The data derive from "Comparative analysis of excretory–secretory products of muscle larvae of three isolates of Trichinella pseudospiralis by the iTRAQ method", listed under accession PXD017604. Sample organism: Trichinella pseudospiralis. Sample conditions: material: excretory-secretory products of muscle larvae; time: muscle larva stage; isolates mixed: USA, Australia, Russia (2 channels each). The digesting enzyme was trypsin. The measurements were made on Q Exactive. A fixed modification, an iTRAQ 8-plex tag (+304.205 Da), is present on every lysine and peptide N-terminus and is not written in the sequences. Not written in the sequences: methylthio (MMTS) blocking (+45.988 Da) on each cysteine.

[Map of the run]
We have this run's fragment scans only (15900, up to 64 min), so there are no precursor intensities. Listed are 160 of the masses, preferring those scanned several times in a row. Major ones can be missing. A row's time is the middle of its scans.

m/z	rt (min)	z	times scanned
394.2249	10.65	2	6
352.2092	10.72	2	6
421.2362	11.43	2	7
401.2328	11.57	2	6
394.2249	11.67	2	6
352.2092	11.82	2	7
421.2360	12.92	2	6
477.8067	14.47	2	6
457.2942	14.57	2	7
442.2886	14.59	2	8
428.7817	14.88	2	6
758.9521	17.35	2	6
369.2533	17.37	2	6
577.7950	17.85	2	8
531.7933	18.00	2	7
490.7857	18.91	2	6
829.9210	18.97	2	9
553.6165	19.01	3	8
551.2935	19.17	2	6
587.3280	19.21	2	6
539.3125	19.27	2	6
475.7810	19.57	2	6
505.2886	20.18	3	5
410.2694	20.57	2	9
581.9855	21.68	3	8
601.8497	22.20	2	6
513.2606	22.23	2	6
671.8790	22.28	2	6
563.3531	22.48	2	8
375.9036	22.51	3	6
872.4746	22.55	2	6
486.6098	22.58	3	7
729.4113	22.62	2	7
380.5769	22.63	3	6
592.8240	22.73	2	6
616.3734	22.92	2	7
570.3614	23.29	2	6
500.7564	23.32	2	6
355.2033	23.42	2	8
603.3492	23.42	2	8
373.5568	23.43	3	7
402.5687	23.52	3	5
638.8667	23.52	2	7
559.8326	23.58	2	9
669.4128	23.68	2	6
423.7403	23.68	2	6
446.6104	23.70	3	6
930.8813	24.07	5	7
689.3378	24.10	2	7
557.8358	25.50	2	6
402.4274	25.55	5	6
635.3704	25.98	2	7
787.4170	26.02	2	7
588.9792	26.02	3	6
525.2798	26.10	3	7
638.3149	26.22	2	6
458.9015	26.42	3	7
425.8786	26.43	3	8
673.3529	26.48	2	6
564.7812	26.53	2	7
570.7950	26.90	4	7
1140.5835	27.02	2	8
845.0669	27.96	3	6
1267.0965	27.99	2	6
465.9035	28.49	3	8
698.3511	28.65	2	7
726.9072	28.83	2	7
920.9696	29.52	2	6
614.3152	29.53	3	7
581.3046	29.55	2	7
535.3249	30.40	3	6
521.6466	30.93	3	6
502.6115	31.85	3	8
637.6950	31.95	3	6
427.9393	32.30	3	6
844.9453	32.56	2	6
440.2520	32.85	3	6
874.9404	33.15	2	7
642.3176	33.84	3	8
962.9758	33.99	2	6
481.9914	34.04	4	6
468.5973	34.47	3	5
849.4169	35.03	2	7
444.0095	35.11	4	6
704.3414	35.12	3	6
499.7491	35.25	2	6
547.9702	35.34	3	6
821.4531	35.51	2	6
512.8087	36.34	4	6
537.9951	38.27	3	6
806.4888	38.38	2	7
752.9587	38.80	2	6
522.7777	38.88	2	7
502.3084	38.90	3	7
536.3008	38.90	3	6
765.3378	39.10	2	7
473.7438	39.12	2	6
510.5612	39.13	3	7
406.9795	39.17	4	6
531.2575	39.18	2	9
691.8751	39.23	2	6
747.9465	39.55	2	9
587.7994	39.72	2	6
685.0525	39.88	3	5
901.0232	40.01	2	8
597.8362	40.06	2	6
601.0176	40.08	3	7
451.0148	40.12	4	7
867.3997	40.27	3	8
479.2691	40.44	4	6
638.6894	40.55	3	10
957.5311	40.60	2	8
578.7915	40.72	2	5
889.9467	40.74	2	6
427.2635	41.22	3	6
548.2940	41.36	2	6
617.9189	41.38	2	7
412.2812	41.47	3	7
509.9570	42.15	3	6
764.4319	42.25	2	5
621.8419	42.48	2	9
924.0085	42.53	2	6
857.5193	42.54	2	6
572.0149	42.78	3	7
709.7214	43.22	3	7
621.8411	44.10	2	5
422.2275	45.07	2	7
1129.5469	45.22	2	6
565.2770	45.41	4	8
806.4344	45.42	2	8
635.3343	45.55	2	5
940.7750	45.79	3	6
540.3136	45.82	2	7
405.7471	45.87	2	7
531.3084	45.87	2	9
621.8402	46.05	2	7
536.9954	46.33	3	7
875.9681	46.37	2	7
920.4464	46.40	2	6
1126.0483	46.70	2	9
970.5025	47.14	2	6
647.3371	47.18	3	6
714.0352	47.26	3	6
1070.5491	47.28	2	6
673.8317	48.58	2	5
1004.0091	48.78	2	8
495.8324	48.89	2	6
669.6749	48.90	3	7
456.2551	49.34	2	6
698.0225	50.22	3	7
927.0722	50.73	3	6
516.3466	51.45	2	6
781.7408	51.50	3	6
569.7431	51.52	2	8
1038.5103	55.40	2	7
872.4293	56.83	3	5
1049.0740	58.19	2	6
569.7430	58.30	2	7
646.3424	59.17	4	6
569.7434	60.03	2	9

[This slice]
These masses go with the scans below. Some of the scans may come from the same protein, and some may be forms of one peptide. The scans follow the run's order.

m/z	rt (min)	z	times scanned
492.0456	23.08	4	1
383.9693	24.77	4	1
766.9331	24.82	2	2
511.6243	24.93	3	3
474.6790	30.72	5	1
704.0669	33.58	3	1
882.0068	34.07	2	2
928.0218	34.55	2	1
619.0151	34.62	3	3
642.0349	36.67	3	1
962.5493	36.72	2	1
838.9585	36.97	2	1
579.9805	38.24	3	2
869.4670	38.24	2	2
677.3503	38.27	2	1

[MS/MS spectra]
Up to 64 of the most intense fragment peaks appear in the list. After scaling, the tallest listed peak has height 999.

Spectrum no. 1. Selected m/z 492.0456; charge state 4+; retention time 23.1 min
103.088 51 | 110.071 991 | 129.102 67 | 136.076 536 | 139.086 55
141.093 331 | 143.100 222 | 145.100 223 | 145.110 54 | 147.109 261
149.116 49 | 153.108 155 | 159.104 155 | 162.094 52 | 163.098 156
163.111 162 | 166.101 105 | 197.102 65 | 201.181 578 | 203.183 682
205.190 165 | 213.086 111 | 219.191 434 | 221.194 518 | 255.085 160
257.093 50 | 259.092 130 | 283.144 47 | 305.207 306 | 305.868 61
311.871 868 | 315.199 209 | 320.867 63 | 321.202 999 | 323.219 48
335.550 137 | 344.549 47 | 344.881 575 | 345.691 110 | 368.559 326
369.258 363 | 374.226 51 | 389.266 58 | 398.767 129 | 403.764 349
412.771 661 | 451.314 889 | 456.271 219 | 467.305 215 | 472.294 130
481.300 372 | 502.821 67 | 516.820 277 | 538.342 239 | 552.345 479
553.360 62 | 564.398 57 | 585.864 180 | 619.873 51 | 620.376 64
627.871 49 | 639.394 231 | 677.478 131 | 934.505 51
Interpreted peaks:
451.314: y1
369.258: b1^2
412.771: b2^2
481.300: b3^2
321.202: b3^3
516.820: b4^2
344.881: b4^3
368.559: b5^3
403.764: b2-H2O^2
472.294: b3-H2O^2
110.071: immonium H
136.076: immonium Y
305.207: cleaved tag
Call: KSHAAYFTK
Confidence: 0.45
Competing matches: none close

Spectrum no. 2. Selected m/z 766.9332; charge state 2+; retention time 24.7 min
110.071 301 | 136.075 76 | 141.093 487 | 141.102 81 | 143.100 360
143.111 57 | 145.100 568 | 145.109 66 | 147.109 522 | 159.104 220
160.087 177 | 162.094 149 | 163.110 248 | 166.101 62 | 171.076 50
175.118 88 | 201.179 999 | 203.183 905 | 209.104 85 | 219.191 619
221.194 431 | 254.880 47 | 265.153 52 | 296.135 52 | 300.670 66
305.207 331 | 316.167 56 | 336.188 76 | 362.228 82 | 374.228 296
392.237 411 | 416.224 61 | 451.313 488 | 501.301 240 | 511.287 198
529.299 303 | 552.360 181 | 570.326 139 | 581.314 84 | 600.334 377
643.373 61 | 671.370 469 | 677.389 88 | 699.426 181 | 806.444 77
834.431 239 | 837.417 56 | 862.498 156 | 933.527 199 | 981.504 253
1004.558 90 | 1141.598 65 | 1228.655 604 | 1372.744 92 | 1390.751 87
Interpreted peaks:
451.313: y1
552.360: y2
699.426: y3
862.498: y4
933.527: y5
1004.558: y6
392.237: b1
529.299: b2
600.334: b3
671.370: b4
336.188: b4^2
834.431: b5
981.504: b6
511.287: b2-H2O
501.301: a2
643.373: a4
110.071: immonium H
136.075: immonium Y
305.207: cleaved tag
Call: SHAAYFTK
Confidence: 0.99
Competing matches: none close

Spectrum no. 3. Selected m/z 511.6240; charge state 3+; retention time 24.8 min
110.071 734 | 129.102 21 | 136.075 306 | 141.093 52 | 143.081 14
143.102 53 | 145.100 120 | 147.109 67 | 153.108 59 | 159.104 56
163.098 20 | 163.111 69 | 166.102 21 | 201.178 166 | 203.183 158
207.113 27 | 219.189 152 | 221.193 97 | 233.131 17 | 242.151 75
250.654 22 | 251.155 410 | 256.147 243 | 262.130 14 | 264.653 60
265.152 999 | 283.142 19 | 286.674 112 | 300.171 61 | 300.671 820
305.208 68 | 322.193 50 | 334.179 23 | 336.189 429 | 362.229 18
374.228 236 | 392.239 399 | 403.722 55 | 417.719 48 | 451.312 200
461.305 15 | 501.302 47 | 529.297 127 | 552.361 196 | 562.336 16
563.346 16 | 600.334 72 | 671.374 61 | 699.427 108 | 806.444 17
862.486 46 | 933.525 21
Same neutral mass as scan 2, in a different charge state and at about the same time. Recurring here: scan 2's b3, b4, b4^2, y1, y2, y3, y4 and y5.
Interpreted peaks:
451.312: y1
552.361: y2
699.427: y3
862.486: y4
933.525: y5
392.239: b1
529.297: b2
265.152: b2^2
600.334: b3
300.671: b3^2
671.374: b4
336.189: b4^2
417.719: b5^2
256.147: b2-H2O^2
501.302: a2
143.081: int AA
110.071: immonium H
136.075: immonium Y
305.208: cleaved tag
Call: SHAAYFTK
Confidence: 0.99
Competing matches: none close

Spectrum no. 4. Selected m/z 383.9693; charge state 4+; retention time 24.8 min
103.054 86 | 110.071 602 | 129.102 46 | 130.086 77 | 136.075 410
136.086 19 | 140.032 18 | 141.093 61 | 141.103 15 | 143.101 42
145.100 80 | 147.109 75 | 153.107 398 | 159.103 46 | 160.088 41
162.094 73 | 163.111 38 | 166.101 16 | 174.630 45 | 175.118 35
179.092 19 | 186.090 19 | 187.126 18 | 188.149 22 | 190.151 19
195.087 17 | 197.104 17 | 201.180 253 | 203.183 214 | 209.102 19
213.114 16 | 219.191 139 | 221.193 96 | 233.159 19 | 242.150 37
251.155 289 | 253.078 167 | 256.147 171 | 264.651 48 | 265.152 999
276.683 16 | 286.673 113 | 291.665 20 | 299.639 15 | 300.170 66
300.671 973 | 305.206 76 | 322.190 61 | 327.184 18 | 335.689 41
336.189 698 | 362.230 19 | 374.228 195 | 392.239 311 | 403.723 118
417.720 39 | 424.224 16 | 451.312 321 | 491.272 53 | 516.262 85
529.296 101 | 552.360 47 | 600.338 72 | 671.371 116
The same neutral mass as scan 3, in a different charge state and at about the same time. Shared peaks include scan 3's b2^2, b3, b3^2, b4, b4^2, b5^2, y1 and y2.
Interpreted peaks:
451.312: y1
552.360: y2
276.683: y2^2
392.239: b1
529.296: b2
265.152: b2^2
600.338: b3
300.671: b3^2
671.371: b4
336.189: b4^2
417.720: b5^2
256.147: b2-H2O^2
291.665: b3-H2O^2
327.184: b4-H2O^2
209.102: int HA
110.071: immonium H
136.075: immonium Y
Call: SHAAYFTK
Confidence: 0.99
Competing matches: none close

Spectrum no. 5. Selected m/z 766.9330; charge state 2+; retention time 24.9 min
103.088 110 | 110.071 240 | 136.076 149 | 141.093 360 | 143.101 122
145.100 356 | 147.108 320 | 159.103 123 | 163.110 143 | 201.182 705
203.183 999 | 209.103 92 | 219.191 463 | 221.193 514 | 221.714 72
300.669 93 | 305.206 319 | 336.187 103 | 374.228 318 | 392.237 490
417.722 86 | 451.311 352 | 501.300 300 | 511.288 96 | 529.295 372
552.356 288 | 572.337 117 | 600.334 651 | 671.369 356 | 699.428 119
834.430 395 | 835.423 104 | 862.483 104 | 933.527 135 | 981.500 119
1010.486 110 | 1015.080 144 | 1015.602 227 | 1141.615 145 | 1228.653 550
The same precursor as scan 2 and at about the same time. Recurring here: scan 2's b4^2, b5, b6, y1, y2, y3, y4 and y5.
Interpreted peaks:
451.311: y1
552.356: y2
699.428: y3
862.483: y4
933.527: y5
1141.615: y7
392.237: b1
529.295: b2
600.334: b3
671.369: b4
336.187: b4^2
834.430: b5
417.722: b5^2
981.500: b6
511.288: b2-H2O
501.300: a2
572.337: a3
209.103: int HA
110.071: immonium H
136.076: immonium Y
305.206: cleaved tag
Call: SHAAYFTK
Confidence: 0.99
Competing matches: none close

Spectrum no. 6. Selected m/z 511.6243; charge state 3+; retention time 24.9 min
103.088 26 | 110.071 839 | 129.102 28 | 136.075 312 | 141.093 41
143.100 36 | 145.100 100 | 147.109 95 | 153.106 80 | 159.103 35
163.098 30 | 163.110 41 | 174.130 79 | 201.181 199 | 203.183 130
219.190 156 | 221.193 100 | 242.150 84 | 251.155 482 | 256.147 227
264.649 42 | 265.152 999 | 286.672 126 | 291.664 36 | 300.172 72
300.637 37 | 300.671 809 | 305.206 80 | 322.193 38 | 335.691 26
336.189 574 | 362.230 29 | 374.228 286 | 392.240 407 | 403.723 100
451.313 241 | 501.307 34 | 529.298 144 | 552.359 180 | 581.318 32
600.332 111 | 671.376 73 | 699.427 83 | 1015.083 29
Same neutral mass as scan 5, at another charge and at about the same time. The peaks in common include that scan's b1, b2, b3, b4, b4^2, y1, y2 and y3.
Interpreted peaks:
451.313: y1
552.359: y2
699.427: y3
392.240: b1
529.298: b2
265.152: b2^2
600.332: b3
300.671: b3^2
671.376: b4
336.189: b4^2
256.147: b2-H2O^2
291.664: b3-H2O^2
501.307: a2
110.071: immonium H
136.075: immonium Y
Call: SHAAYFTK
Confidence: 0.99
Competing matches: none close

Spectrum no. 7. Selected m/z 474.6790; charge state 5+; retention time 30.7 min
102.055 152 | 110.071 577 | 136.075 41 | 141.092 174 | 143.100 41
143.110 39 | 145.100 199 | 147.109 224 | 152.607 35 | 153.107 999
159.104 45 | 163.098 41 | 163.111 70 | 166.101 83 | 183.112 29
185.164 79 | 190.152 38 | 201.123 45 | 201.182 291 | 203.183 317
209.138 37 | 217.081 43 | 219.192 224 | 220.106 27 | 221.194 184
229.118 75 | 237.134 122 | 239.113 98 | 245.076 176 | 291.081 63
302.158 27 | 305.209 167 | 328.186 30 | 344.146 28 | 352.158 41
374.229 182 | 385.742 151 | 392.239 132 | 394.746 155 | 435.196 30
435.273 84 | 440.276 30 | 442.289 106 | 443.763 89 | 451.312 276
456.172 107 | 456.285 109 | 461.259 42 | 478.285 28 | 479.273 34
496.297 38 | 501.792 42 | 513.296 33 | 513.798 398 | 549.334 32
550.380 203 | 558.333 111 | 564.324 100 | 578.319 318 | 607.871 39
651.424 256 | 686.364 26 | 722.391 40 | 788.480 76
Interpreted peaks:
451.312: y1
550.380: y2
651.424: y3
788.480: y4
394.746: y4^2
501.792: y6^2
558.333: y7^2
607.871: y8^2
392.239: b1
479.273: b2
456.285: b3^2
513.798: b4^2
578.319: b5^2
385.742: y4-H2O^2
435.273: y5-H2O^2
549.334: y7-H2O^2
461.259: b2-H2O
352.158: int DVH
102.055: immonium E
110.071: immonium H
305.209: cleaved tag
Call: SSKDEVIDVHTVK
Confidence: 0.99
Competing matches: none close

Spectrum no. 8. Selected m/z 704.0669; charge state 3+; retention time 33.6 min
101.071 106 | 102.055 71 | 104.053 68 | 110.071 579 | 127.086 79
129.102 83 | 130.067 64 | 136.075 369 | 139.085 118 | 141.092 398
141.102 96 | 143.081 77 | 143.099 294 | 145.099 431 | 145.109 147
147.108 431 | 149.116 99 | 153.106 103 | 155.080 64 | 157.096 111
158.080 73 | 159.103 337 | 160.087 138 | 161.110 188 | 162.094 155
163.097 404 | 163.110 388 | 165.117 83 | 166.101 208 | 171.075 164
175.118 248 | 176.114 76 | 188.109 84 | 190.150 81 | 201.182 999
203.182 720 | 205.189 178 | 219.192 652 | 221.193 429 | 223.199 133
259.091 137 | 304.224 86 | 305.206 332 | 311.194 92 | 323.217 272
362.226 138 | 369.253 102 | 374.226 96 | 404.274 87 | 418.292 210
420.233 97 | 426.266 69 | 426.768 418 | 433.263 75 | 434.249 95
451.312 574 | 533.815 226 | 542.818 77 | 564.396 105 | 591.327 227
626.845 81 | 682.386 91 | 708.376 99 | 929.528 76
Interpreted peaks:
451.312: y1
564.396: y2
929.528: y5
369.253: b1^2
426.768: b2^2
533.815: b4^2
591.327: b5^2
626.845: b6^2
708.376: b7^2
104.053: immonium M
136.075: immonium Y
305.206: cleaved tag
Call: KDVDN(deam)AYMIK
Confidence: 0.99
Competing matches: none close

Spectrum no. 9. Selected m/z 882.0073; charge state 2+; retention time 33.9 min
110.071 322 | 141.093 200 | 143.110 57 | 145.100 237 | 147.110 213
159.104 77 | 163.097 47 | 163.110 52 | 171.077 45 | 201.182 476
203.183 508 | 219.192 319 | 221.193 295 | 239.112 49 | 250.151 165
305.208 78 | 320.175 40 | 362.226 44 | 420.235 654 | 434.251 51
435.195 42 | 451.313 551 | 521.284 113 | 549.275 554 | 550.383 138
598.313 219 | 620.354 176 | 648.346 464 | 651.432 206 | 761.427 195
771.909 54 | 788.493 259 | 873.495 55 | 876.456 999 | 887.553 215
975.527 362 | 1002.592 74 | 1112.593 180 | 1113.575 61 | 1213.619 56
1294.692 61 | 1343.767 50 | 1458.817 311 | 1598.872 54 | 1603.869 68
Compared with scan 7, the neutral mass is about 606.36 Da lighter. Recurring here: scan 7's y1, y2, y3 and y4.
Interpreted peaks:
451.313: y1
550.383: y2
651.432: y3
788.493: y4
887.553: y5
1002.592: y6
1343.767: y9
420.235: b1
549.275: b2
648.346: b3
761.427: b4
876.456: b5
975.527: b6
1112.593: b7
1213.619: b8
598.313: b8-H2O^2
1294.692: b9-H2O
521.284: a2
620.354: a3
873.495: prec-NH3^2
239.112: int HT
110.071: immonium H
305.208: cleaved tag
Call: DEVIDVHTVK
Confidence: 0.99
Competing matches: none close

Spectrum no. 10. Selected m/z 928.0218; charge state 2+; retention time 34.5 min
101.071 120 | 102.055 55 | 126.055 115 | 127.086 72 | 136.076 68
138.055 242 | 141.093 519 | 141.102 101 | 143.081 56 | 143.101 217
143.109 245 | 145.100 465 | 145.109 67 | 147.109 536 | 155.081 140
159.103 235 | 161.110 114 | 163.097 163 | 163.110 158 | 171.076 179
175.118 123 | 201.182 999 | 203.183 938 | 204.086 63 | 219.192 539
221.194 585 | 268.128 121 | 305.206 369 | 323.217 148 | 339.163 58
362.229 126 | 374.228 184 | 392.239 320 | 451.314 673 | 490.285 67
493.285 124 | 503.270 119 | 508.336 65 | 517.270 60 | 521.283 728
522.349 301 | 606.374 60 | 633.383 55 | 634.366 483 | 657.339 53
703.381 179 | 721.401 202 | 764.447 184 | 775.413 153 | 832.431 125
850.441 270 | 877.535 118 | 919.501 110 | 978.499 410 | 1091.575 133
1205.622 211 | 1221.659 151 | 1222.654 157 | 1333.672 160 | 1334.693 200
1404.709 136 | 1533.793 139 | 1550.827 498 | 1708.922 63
Interpreted peaks:
451.314: y1
522.349: y2
764.447: y4
877.535: y5
1221.659: y8
392.239: b1
521.283: b2
634.366: b3
721.401: b4
850.441: b5
978.499: b6
1091.575: b7
1205.622: b8
1333.672: b9
1404.709: b10
633.383: y3-NH3
503.270: b2-H2O
703.381: b4-H2O
832.431: b5-H2O
493.285: a2
606.374: a3
919.501: prec-NH3^2
101.071: immonium Q
102.055: immonium E
1222.654: y8 isotope
Call: SEISEQLNQAK
Confidence: 0.99
Competing matches: none close

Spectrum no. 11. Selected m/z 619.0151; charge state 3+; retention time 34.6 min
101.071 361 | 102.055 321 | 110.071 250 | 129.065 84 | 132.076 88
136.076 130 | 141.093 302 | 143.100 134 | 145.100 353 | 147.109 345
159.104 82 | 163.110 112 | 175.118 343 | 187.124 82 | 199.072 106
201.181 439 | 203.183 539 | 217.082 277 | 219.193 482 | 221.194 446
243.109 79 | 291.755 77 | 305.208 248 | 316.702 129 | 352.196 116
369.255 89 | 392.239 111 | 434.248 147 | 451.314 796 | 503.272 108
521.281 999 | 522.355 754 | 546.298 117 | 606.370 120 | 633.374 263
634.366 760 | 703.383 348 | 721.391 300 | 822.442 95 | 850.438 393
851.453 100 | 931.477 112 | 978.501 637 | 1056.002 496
Same neutral mass as scan 10, in a different charge state and at about the same time. Shared peaks include scan 10's b1, b2, b3, b4, b5, b6, y1 and y2.
Interpreted peaks:
451.314: y1
522.355: y2
392.239: b1
521.281: b2
634.366: b3
721.391: b4
850.438: b5
978.501: b6
633.374: y3-NH3
503.272: b2-H2O
703.383: b4-H2O
606.370: a3
822.442: a5
199.072: int SE-H2O
217.082: int SE
101.071: immonium Q
102.055: immonium E
305.208: cleaved tag
Call: SEISEQLNQAK
Confidence: 0.99
Competing matches: none close

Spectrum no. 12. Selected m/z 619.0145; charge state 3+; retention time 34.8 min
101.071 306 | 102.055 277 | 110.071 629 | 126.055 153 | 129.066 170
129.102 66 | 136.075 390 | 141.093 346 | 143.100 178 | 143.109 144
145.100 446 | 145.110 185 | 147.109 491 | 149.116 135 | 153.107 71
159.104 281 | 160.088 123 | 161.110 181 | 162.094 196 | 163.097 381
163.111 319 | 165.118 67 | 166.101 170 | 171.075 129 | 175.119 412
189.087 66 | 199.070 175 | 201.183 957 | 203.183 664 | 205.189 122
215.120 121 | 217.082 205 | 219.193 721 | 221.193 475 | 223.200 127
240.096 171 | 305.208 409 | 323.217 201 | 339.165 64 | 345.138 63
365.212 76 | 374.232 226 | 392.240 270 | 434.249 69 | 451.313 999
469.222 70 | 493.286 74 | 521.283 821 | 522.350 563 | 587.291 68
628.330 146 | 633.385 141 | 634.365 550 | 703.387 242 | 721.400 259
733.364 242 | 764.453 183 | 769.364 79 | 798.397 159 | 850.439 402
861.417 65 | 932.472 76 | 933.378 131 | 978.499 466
The same precursor as scan 11 and at about the same time. The peaks in common include that scan's b1, b2, b3, b4, b5, b6, y1 and y2.
Interpreted peaks:
451.313: y1
522.350: y2
764.453: y4
392.240: b1
521.283: b2
634.365: b3
721.400: b4
850.439: b5
978.499: b6
633.385: y3-NH3
703.387: b4-H2O
493.286: a2
345.138: int SEQ
101.071: immonium Q
102.055: immonium E
305.208: cleaved tag
Call: SEISEQLNQAK
Confidence: 0.99
Competing matches: none close

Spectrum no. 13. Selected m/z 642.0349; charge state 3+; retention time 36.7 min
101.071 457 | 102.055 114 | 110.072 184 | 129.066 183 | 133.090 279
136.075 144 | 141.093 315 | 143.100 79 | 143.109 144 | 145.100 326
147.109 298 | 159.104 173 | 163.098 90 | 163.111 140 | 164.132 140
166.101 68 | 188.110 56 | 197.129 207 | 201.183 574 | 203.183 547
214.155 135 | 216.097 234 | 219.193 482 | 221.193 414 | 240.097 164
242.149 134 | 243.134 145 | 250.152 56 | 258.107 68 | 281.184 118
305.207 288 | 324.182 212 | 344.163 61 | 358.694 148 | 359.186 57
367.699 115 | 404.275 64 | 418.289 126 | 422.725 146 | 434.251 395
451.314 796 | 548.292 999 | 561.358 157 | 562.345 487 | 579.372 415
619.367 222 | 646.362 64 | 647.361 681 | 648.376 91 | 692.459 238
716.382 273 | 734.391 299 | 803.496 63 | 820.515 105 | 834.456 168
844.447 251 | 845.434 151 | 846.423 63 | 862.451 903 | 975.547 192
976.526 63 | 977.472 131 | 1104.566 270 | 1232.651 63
Interpreted peaks:
451.314: y1
579.372: y2
692.459: y3
820.515: y4
434.251: b1
548.292: b2
647.361: b3
734.391: b4
862.451: b5
975.547: b6
1104.566: b7
1232.651: b8
561.358: y2-H2O
562.345: y2-NH3
803.496: y4-NH3
716.382: b4-H2O
844.447: b5-H2O
845.434: b5-NH3
619.367: a3
834.456: a5
214.155: int QI-CO
216.097: int SQ
240.097: int EQ-H2O
242.149: int QI
243.134: int IE
258.107: int EQ
101.071: immonium Q
102.055: immonium E
Call: ENVSQIEQLQK
Confidence: 0.99
Competing matches: none close

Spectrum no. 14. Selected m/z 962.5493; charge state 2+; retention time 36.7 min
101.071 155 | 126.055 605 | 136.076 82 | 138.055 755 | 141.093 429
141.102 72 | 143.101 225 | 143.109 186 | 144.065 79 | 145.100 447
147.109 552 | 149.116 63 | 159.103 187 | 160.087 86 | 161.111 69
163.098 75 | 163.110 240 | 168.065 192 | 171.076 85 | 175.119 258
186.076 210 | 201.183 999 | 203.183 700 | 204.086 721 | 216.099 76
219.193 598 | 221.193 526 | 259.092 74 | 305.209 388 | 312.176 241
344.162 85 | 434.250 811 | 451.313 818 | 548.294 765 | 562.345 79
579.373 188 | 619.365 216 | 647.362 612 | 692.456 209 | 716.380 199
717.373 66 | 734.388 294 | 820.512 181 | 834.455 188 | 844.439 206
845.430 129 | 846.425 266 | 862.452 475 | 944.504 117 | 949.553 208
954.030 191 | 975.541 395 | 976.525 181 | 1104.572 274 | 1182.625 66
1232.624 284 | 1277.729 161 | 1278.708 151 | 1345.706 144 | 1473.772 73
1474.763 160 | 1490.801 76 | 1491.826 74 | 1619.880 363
The same neutral mass as scan 13, at another charge and at about the same time. Shared peaks include scan 13's b5, b6, b7, b8, y1, y2, y3 and y4.
Interpreted peaks:
451.313: y1
579.373: y2
692.456: y3
820.512: y4
949.553: y5
1277.729: y8
434.250: b1
548.294: b2
647.362: b3
734.388: b4
862.452: b5
975.541: b6
1104.572: b7
1232.624: b8
1345.706: b9
1473.772: b10
562.345: y2-NH3
716.380: b4-H2O
717.373: b4-NH3
844.439: b5-H2O
845.430: b5-NH3
619.365: a3
834.455: a5
954.030: prec-NH3^2
101.071: immonium Q
305.209: cleaved tag
Call: ENVSQIEQLQK
Confidence: 0.99
Competing matches: none close

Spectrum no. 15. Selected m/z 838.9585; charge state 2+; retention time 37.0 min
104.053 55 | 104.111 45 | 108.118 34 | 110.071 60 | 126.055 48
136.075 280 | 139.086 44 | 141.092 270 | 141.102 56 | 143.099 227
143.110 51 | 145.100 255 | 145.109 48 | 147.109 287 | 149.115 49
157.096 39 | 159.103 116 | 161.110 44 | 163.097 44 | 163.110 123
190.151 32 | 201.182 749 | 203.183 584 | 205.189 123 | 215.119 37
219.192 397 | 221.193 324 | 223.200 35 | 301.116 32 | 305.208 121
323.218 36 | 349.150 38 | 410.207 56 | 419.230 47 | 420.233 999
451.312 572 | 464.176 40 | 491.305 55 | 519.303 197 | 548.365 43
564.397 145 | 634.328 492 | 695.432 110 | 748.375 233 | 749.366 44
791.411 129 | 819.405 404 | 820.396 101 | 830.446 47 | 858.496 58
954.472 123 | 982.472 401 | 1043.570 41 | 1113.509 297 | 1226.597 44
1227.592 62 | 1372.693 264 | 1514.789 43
Interpreted peaks:
451.312: y1
564.397: y2
695.432: y3
858.496: y4
1043.570: y6
420.233: b1
519.303: b2
634.328: b3
748.375: b4
819.405: b5
982.472: b6
1113.509: b7
1226.597: b8
491.305: a2
791.411: a5
954.472: a6
830.446: prec-NH3^2
349.150: int NAY
464.176: int DNAY
104.053: immonium M
136.075: immonium Y
305.208: cleaved tag
1227.592: b8 isotope
Call: DVDNAYMIK
Confidence: 0.99
Competing matches: none close

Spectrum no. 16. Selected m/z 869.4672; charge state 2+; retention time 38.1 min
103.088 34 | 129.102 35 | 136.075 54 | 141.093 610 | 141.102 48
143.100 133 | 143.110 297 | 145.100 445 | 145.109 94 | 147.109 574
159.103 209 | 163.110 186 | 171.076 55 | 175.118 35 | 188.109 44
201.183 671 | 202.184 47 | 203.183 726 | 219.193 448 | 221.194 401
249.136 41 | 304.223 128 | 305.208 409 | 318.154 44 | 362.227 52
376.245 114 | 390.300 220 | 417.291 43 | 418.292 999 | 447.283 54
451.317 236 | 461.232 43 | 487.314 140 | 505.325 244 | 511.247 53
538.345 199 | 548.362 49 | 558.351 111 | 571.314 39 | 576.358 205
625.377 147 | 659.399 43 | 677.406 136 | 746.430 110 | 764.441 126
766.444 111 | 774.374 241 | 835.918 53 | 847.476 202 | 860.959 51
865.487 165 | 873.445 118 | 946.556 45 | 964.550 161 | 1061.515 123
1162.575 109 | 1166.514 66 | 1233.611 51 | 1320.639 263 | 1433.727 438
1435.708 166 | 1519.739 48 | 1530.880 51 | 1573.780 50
Interpreted peaks:
451.317: y1
538.345: y2
625.377: y3
774.374: y4
873.445: y5
1061.515: y7
1162.575: y8
1233.611: y9
1320.639: y10
418.292: b1
505.325: b2
576.358: b3
677.406: b4
764.441: b5
865.487: b6
964.550: b7
487.314: b2-H2O
558.351: b3-H2O
659.399: b4-H2O
746.430: b5-H2O
847.476: b6-H2O
946.556: b7-H2O
390.300: a1
548.362: a3
860.959: prec-NH3^2
305.208: cleaved tag
Call: ISATSTVCSSK
Confidence: 0.99
Competing matches: none close

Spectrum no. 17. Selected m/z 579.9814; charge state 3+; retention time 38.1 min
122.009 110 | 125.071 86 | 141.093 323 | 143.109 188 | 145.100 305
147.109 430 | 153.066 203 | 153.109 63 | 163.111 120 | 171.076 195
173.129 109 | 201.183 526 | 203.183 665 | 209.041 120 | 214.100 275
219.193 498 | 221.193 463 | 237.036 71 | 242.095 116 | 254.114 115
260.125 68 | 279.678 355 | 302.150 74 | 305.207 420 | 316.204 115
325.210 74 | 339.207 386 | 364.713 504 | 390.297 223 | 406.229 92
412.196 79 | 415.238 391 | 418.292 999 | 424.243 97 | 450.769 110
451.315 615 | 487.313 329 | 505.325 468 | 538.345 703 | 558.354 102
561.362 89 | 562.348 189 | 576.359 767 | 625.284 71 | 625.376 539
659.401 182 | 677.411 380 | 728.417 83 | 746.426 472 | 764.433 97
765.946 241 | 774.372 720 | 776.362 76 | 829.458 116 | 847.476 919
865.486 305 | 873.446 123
The same neutral mass as scan 16, at another charge and at about the same time. Recurring here: scan 16's b4, b5, b6, y1, y2, y3, y4 and y5.
Interpreted peaks:
451.315: y1
538.345: y2
625.376: y3
774.372: y4
873.446: y5
418.292: b1
505.325: b2
576.359: b3
677.411: b4
764.433: b5
865.486: b6
487.313: b2-H2O
558.354: b3-H2O
659.401: b4-H2O
746.426: b5-H2O
847.476: b6-H2O
390.297: a1
209.041: int CS-CO
237.036: int CS
305.207: cleaved tag
Call: ISATSTVCSSK
Confidence: 0.99
Competing matches: none close

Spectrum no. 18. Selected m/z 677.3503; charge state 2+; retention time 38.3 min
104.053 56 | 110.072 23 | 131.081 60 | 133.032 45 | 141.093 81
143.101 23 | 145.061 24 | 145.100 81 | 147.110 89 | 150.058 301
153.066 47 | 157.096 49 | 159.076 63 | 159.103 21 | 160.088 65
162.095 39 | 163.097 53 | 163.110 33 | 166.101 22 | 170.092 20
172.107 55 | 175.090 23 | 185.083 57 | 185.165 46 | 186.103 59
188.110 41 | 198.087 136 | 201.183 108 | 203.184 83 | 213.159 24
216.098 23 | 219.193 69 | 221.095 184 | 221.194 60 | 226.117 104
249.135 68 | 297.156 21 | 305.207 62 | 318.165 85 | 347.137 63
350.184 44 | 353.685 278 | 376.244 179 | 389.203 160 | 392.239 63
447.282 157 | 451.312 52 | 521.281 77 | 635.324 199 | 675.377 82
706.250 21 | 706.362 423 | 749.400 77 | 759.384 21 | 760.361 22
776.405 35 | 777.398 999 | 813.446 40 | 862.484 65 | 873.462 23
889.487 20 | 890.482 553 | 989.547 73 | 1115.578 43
Interpreted peaks:
150.058: y1
221.095: y2
392.239: b1
521.281: b2
635.324: b3
706.362: b4
777.398: b5
890.482: b6
989.547: b7
347.137: y4-H2O
759.384: b5-H2O
760.361: b5-NH3
873.462: b6-NH3
1115.578: b9-H2O
749.400: a5
862.484: a6
131.081: int SA-CO
145.061: int GS
157.096: int VG
159.076: int SA
185.165: int LV-CO
213.159: int LV
104.053: immonium M
Call: SENAALVGSAM
Confidence: 0.99
Competing matches: none close

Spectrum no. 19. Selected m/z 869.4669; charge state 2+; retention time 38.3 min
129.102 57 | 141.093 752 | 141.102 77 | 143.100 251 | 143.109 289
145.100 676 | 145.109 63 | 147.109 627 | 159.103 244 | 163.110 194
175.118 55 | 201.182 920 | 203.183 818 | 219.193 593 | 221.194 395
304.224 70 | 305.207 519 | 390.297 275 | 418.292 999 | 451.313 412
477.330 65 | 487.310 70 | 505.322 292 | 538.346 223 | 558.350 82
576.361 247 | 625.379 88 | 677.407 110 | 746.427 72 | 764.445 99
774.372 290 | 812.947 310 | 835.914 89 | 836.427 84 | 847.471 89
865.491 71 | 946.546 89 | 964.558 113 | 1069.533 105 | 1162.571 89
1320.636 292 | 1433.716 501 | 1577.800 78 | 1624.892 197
Same precursor as scan 16 and at about the same time. Recurring here: scan 16's b6, b7, y1, y2, y3, y4, y8 and y10.
Interpreted peaks:
451.313: y1
538.346: y2
625.379: y3
774.372: y4
1162.571: y8
1320.636: y10
418.292: b1
505.322: b2
576.361: b3
677.407: b4
764.445: b5
865.491: b6
964.558: b7
487.310: b2-H2O
558.350: b3-H2O
746.427: b5-H2O
847.471: b6-H2O
946.546: b7-H2O
390.297: a1
477.330: a2
305.207: cleaved tag
Call: ISATSTVCSSK
Confidence: 0.99
Competing matches: none close

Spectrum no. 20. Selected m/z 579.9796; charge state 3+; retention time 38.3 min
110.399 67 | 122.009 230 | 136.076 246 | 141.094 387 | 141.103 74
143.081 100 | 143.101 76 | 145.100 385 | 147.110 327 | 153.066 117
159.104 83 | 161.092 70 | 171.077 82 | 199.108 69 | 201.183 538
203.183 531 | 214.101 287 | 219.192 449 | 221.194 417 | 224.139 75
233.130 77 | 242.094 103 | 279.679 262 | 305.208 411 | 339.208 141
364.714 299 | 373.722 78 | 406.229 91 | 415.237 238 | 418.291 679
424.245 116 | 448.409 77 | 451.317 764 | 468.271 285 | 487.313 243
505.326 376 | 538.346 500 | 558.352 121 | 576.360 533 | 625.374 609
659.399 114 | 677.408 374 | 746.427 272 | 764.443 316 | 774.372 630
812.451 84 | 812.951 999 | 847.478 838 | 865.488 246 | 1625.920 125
The same neutral mass as scan 19, at another charge and at about the same time. Shared peaks include scan 19's b3, b4, b5, b6, y1, y2, y3 and y4.
Interpreted peaks:
451.317: y1
538.346: y2
625.374: y3
774.372: y4
418.291: b1
505.326: b2
576.360: b3
677.408: b4
764.443: b5
865.488: b6
487.313: b2-H2O
558.352: b3-H2O
659.399: b4-H2O
746.427: b5-H2O
847.478: b6-H2O
305.208: cleaved tag
Call: ISATSTVCSSK
Confidence: 0.99
Competing matches: none close

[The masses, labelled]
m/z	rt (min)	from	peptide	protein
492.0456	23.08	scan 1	KSHAAYFTK (only a guess)	Uncharacterized protein (A0A0V0XJ19), if the peptide is right
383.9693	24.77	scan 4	SHAAYFTK	Uncharacterized protein (A0A0V0XJ19)
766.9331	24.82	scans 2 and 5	SHAAYFTK	Uncharacterized protein (A0A0V0XJ19)
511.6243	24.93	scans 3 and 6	SHAAYFTK	Uncharacterized protein (A0A0V0XJ19)
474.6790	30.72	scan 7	SSKDEVIDVHTVK	Uncharacterized protein (A0A0V0XJ19)
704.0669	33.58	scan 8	KDVDN(deam)AYMIK	KRT2 of Homo sapiens (or a close relative), a contaminant
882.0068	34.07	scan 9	DEVIDVHTVK	Uncharacterized protein (A0A0V0XJ19)
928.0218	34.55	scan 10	SEISEQLNQAK	5'-AMP-activated protein kinase subunit beta-1 (A0A0V1J414)
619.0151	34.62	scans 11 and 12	SEISEQLNQAK	5'-AMP-activated protein kinase subunit beta-1 (A0A0V1J414)
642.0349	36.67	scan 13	ENVSQIEQLQK	5'-AMP-activated protein kinase subunit beta-1 (A0A0V1J414)
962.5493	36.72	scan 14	ENVSQIEQLQK	5'-AMP-activated protein kinase subunit beta-1 (A0A0V1J414)
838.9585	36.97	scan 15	DVDNAYMIK	KRT2 of Homo sapiens (or a close relative), a contaminant
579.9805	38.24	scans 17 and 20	ISATSTVCSSK	Uncharacterized protein (A0A0V0XJ19)
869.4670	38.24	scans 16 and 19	ISATSTVCSSK	Uncharacterized protein (A0A0V0XJ19)
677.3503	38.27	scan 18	SENAALVGSAM	Uncharacterized protein (A0A0V0XJ19)

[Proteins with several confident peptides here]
- Scans 2, 3, 4, 5, 6, 7, 9, 16, 17, 18, 19 and 20: 5 peptides of Uncharacterized protein (T4E_4996, A0A0V0XJ19). These scans cover residues 63-70, 88-108 and 151-161 of its 463 residues. Scan 1 may belong here too.
- Scans 8 and 15: 2 peptides of Keratin, type II cytoskeletal 2 epidermal (KRT2, P35908, Homo sapiens), a common contaminant. These scans cover residues 287-296 of its 639 residues.
- Scans 10, 11, 12, 13 and 14: 2 peptides of 5'-AMP-activated protein kinase subunit beta-1 (T4B_15509, A0A0V1J414). These scans cover residues 789-799 and 810-820 of its 1288 residues.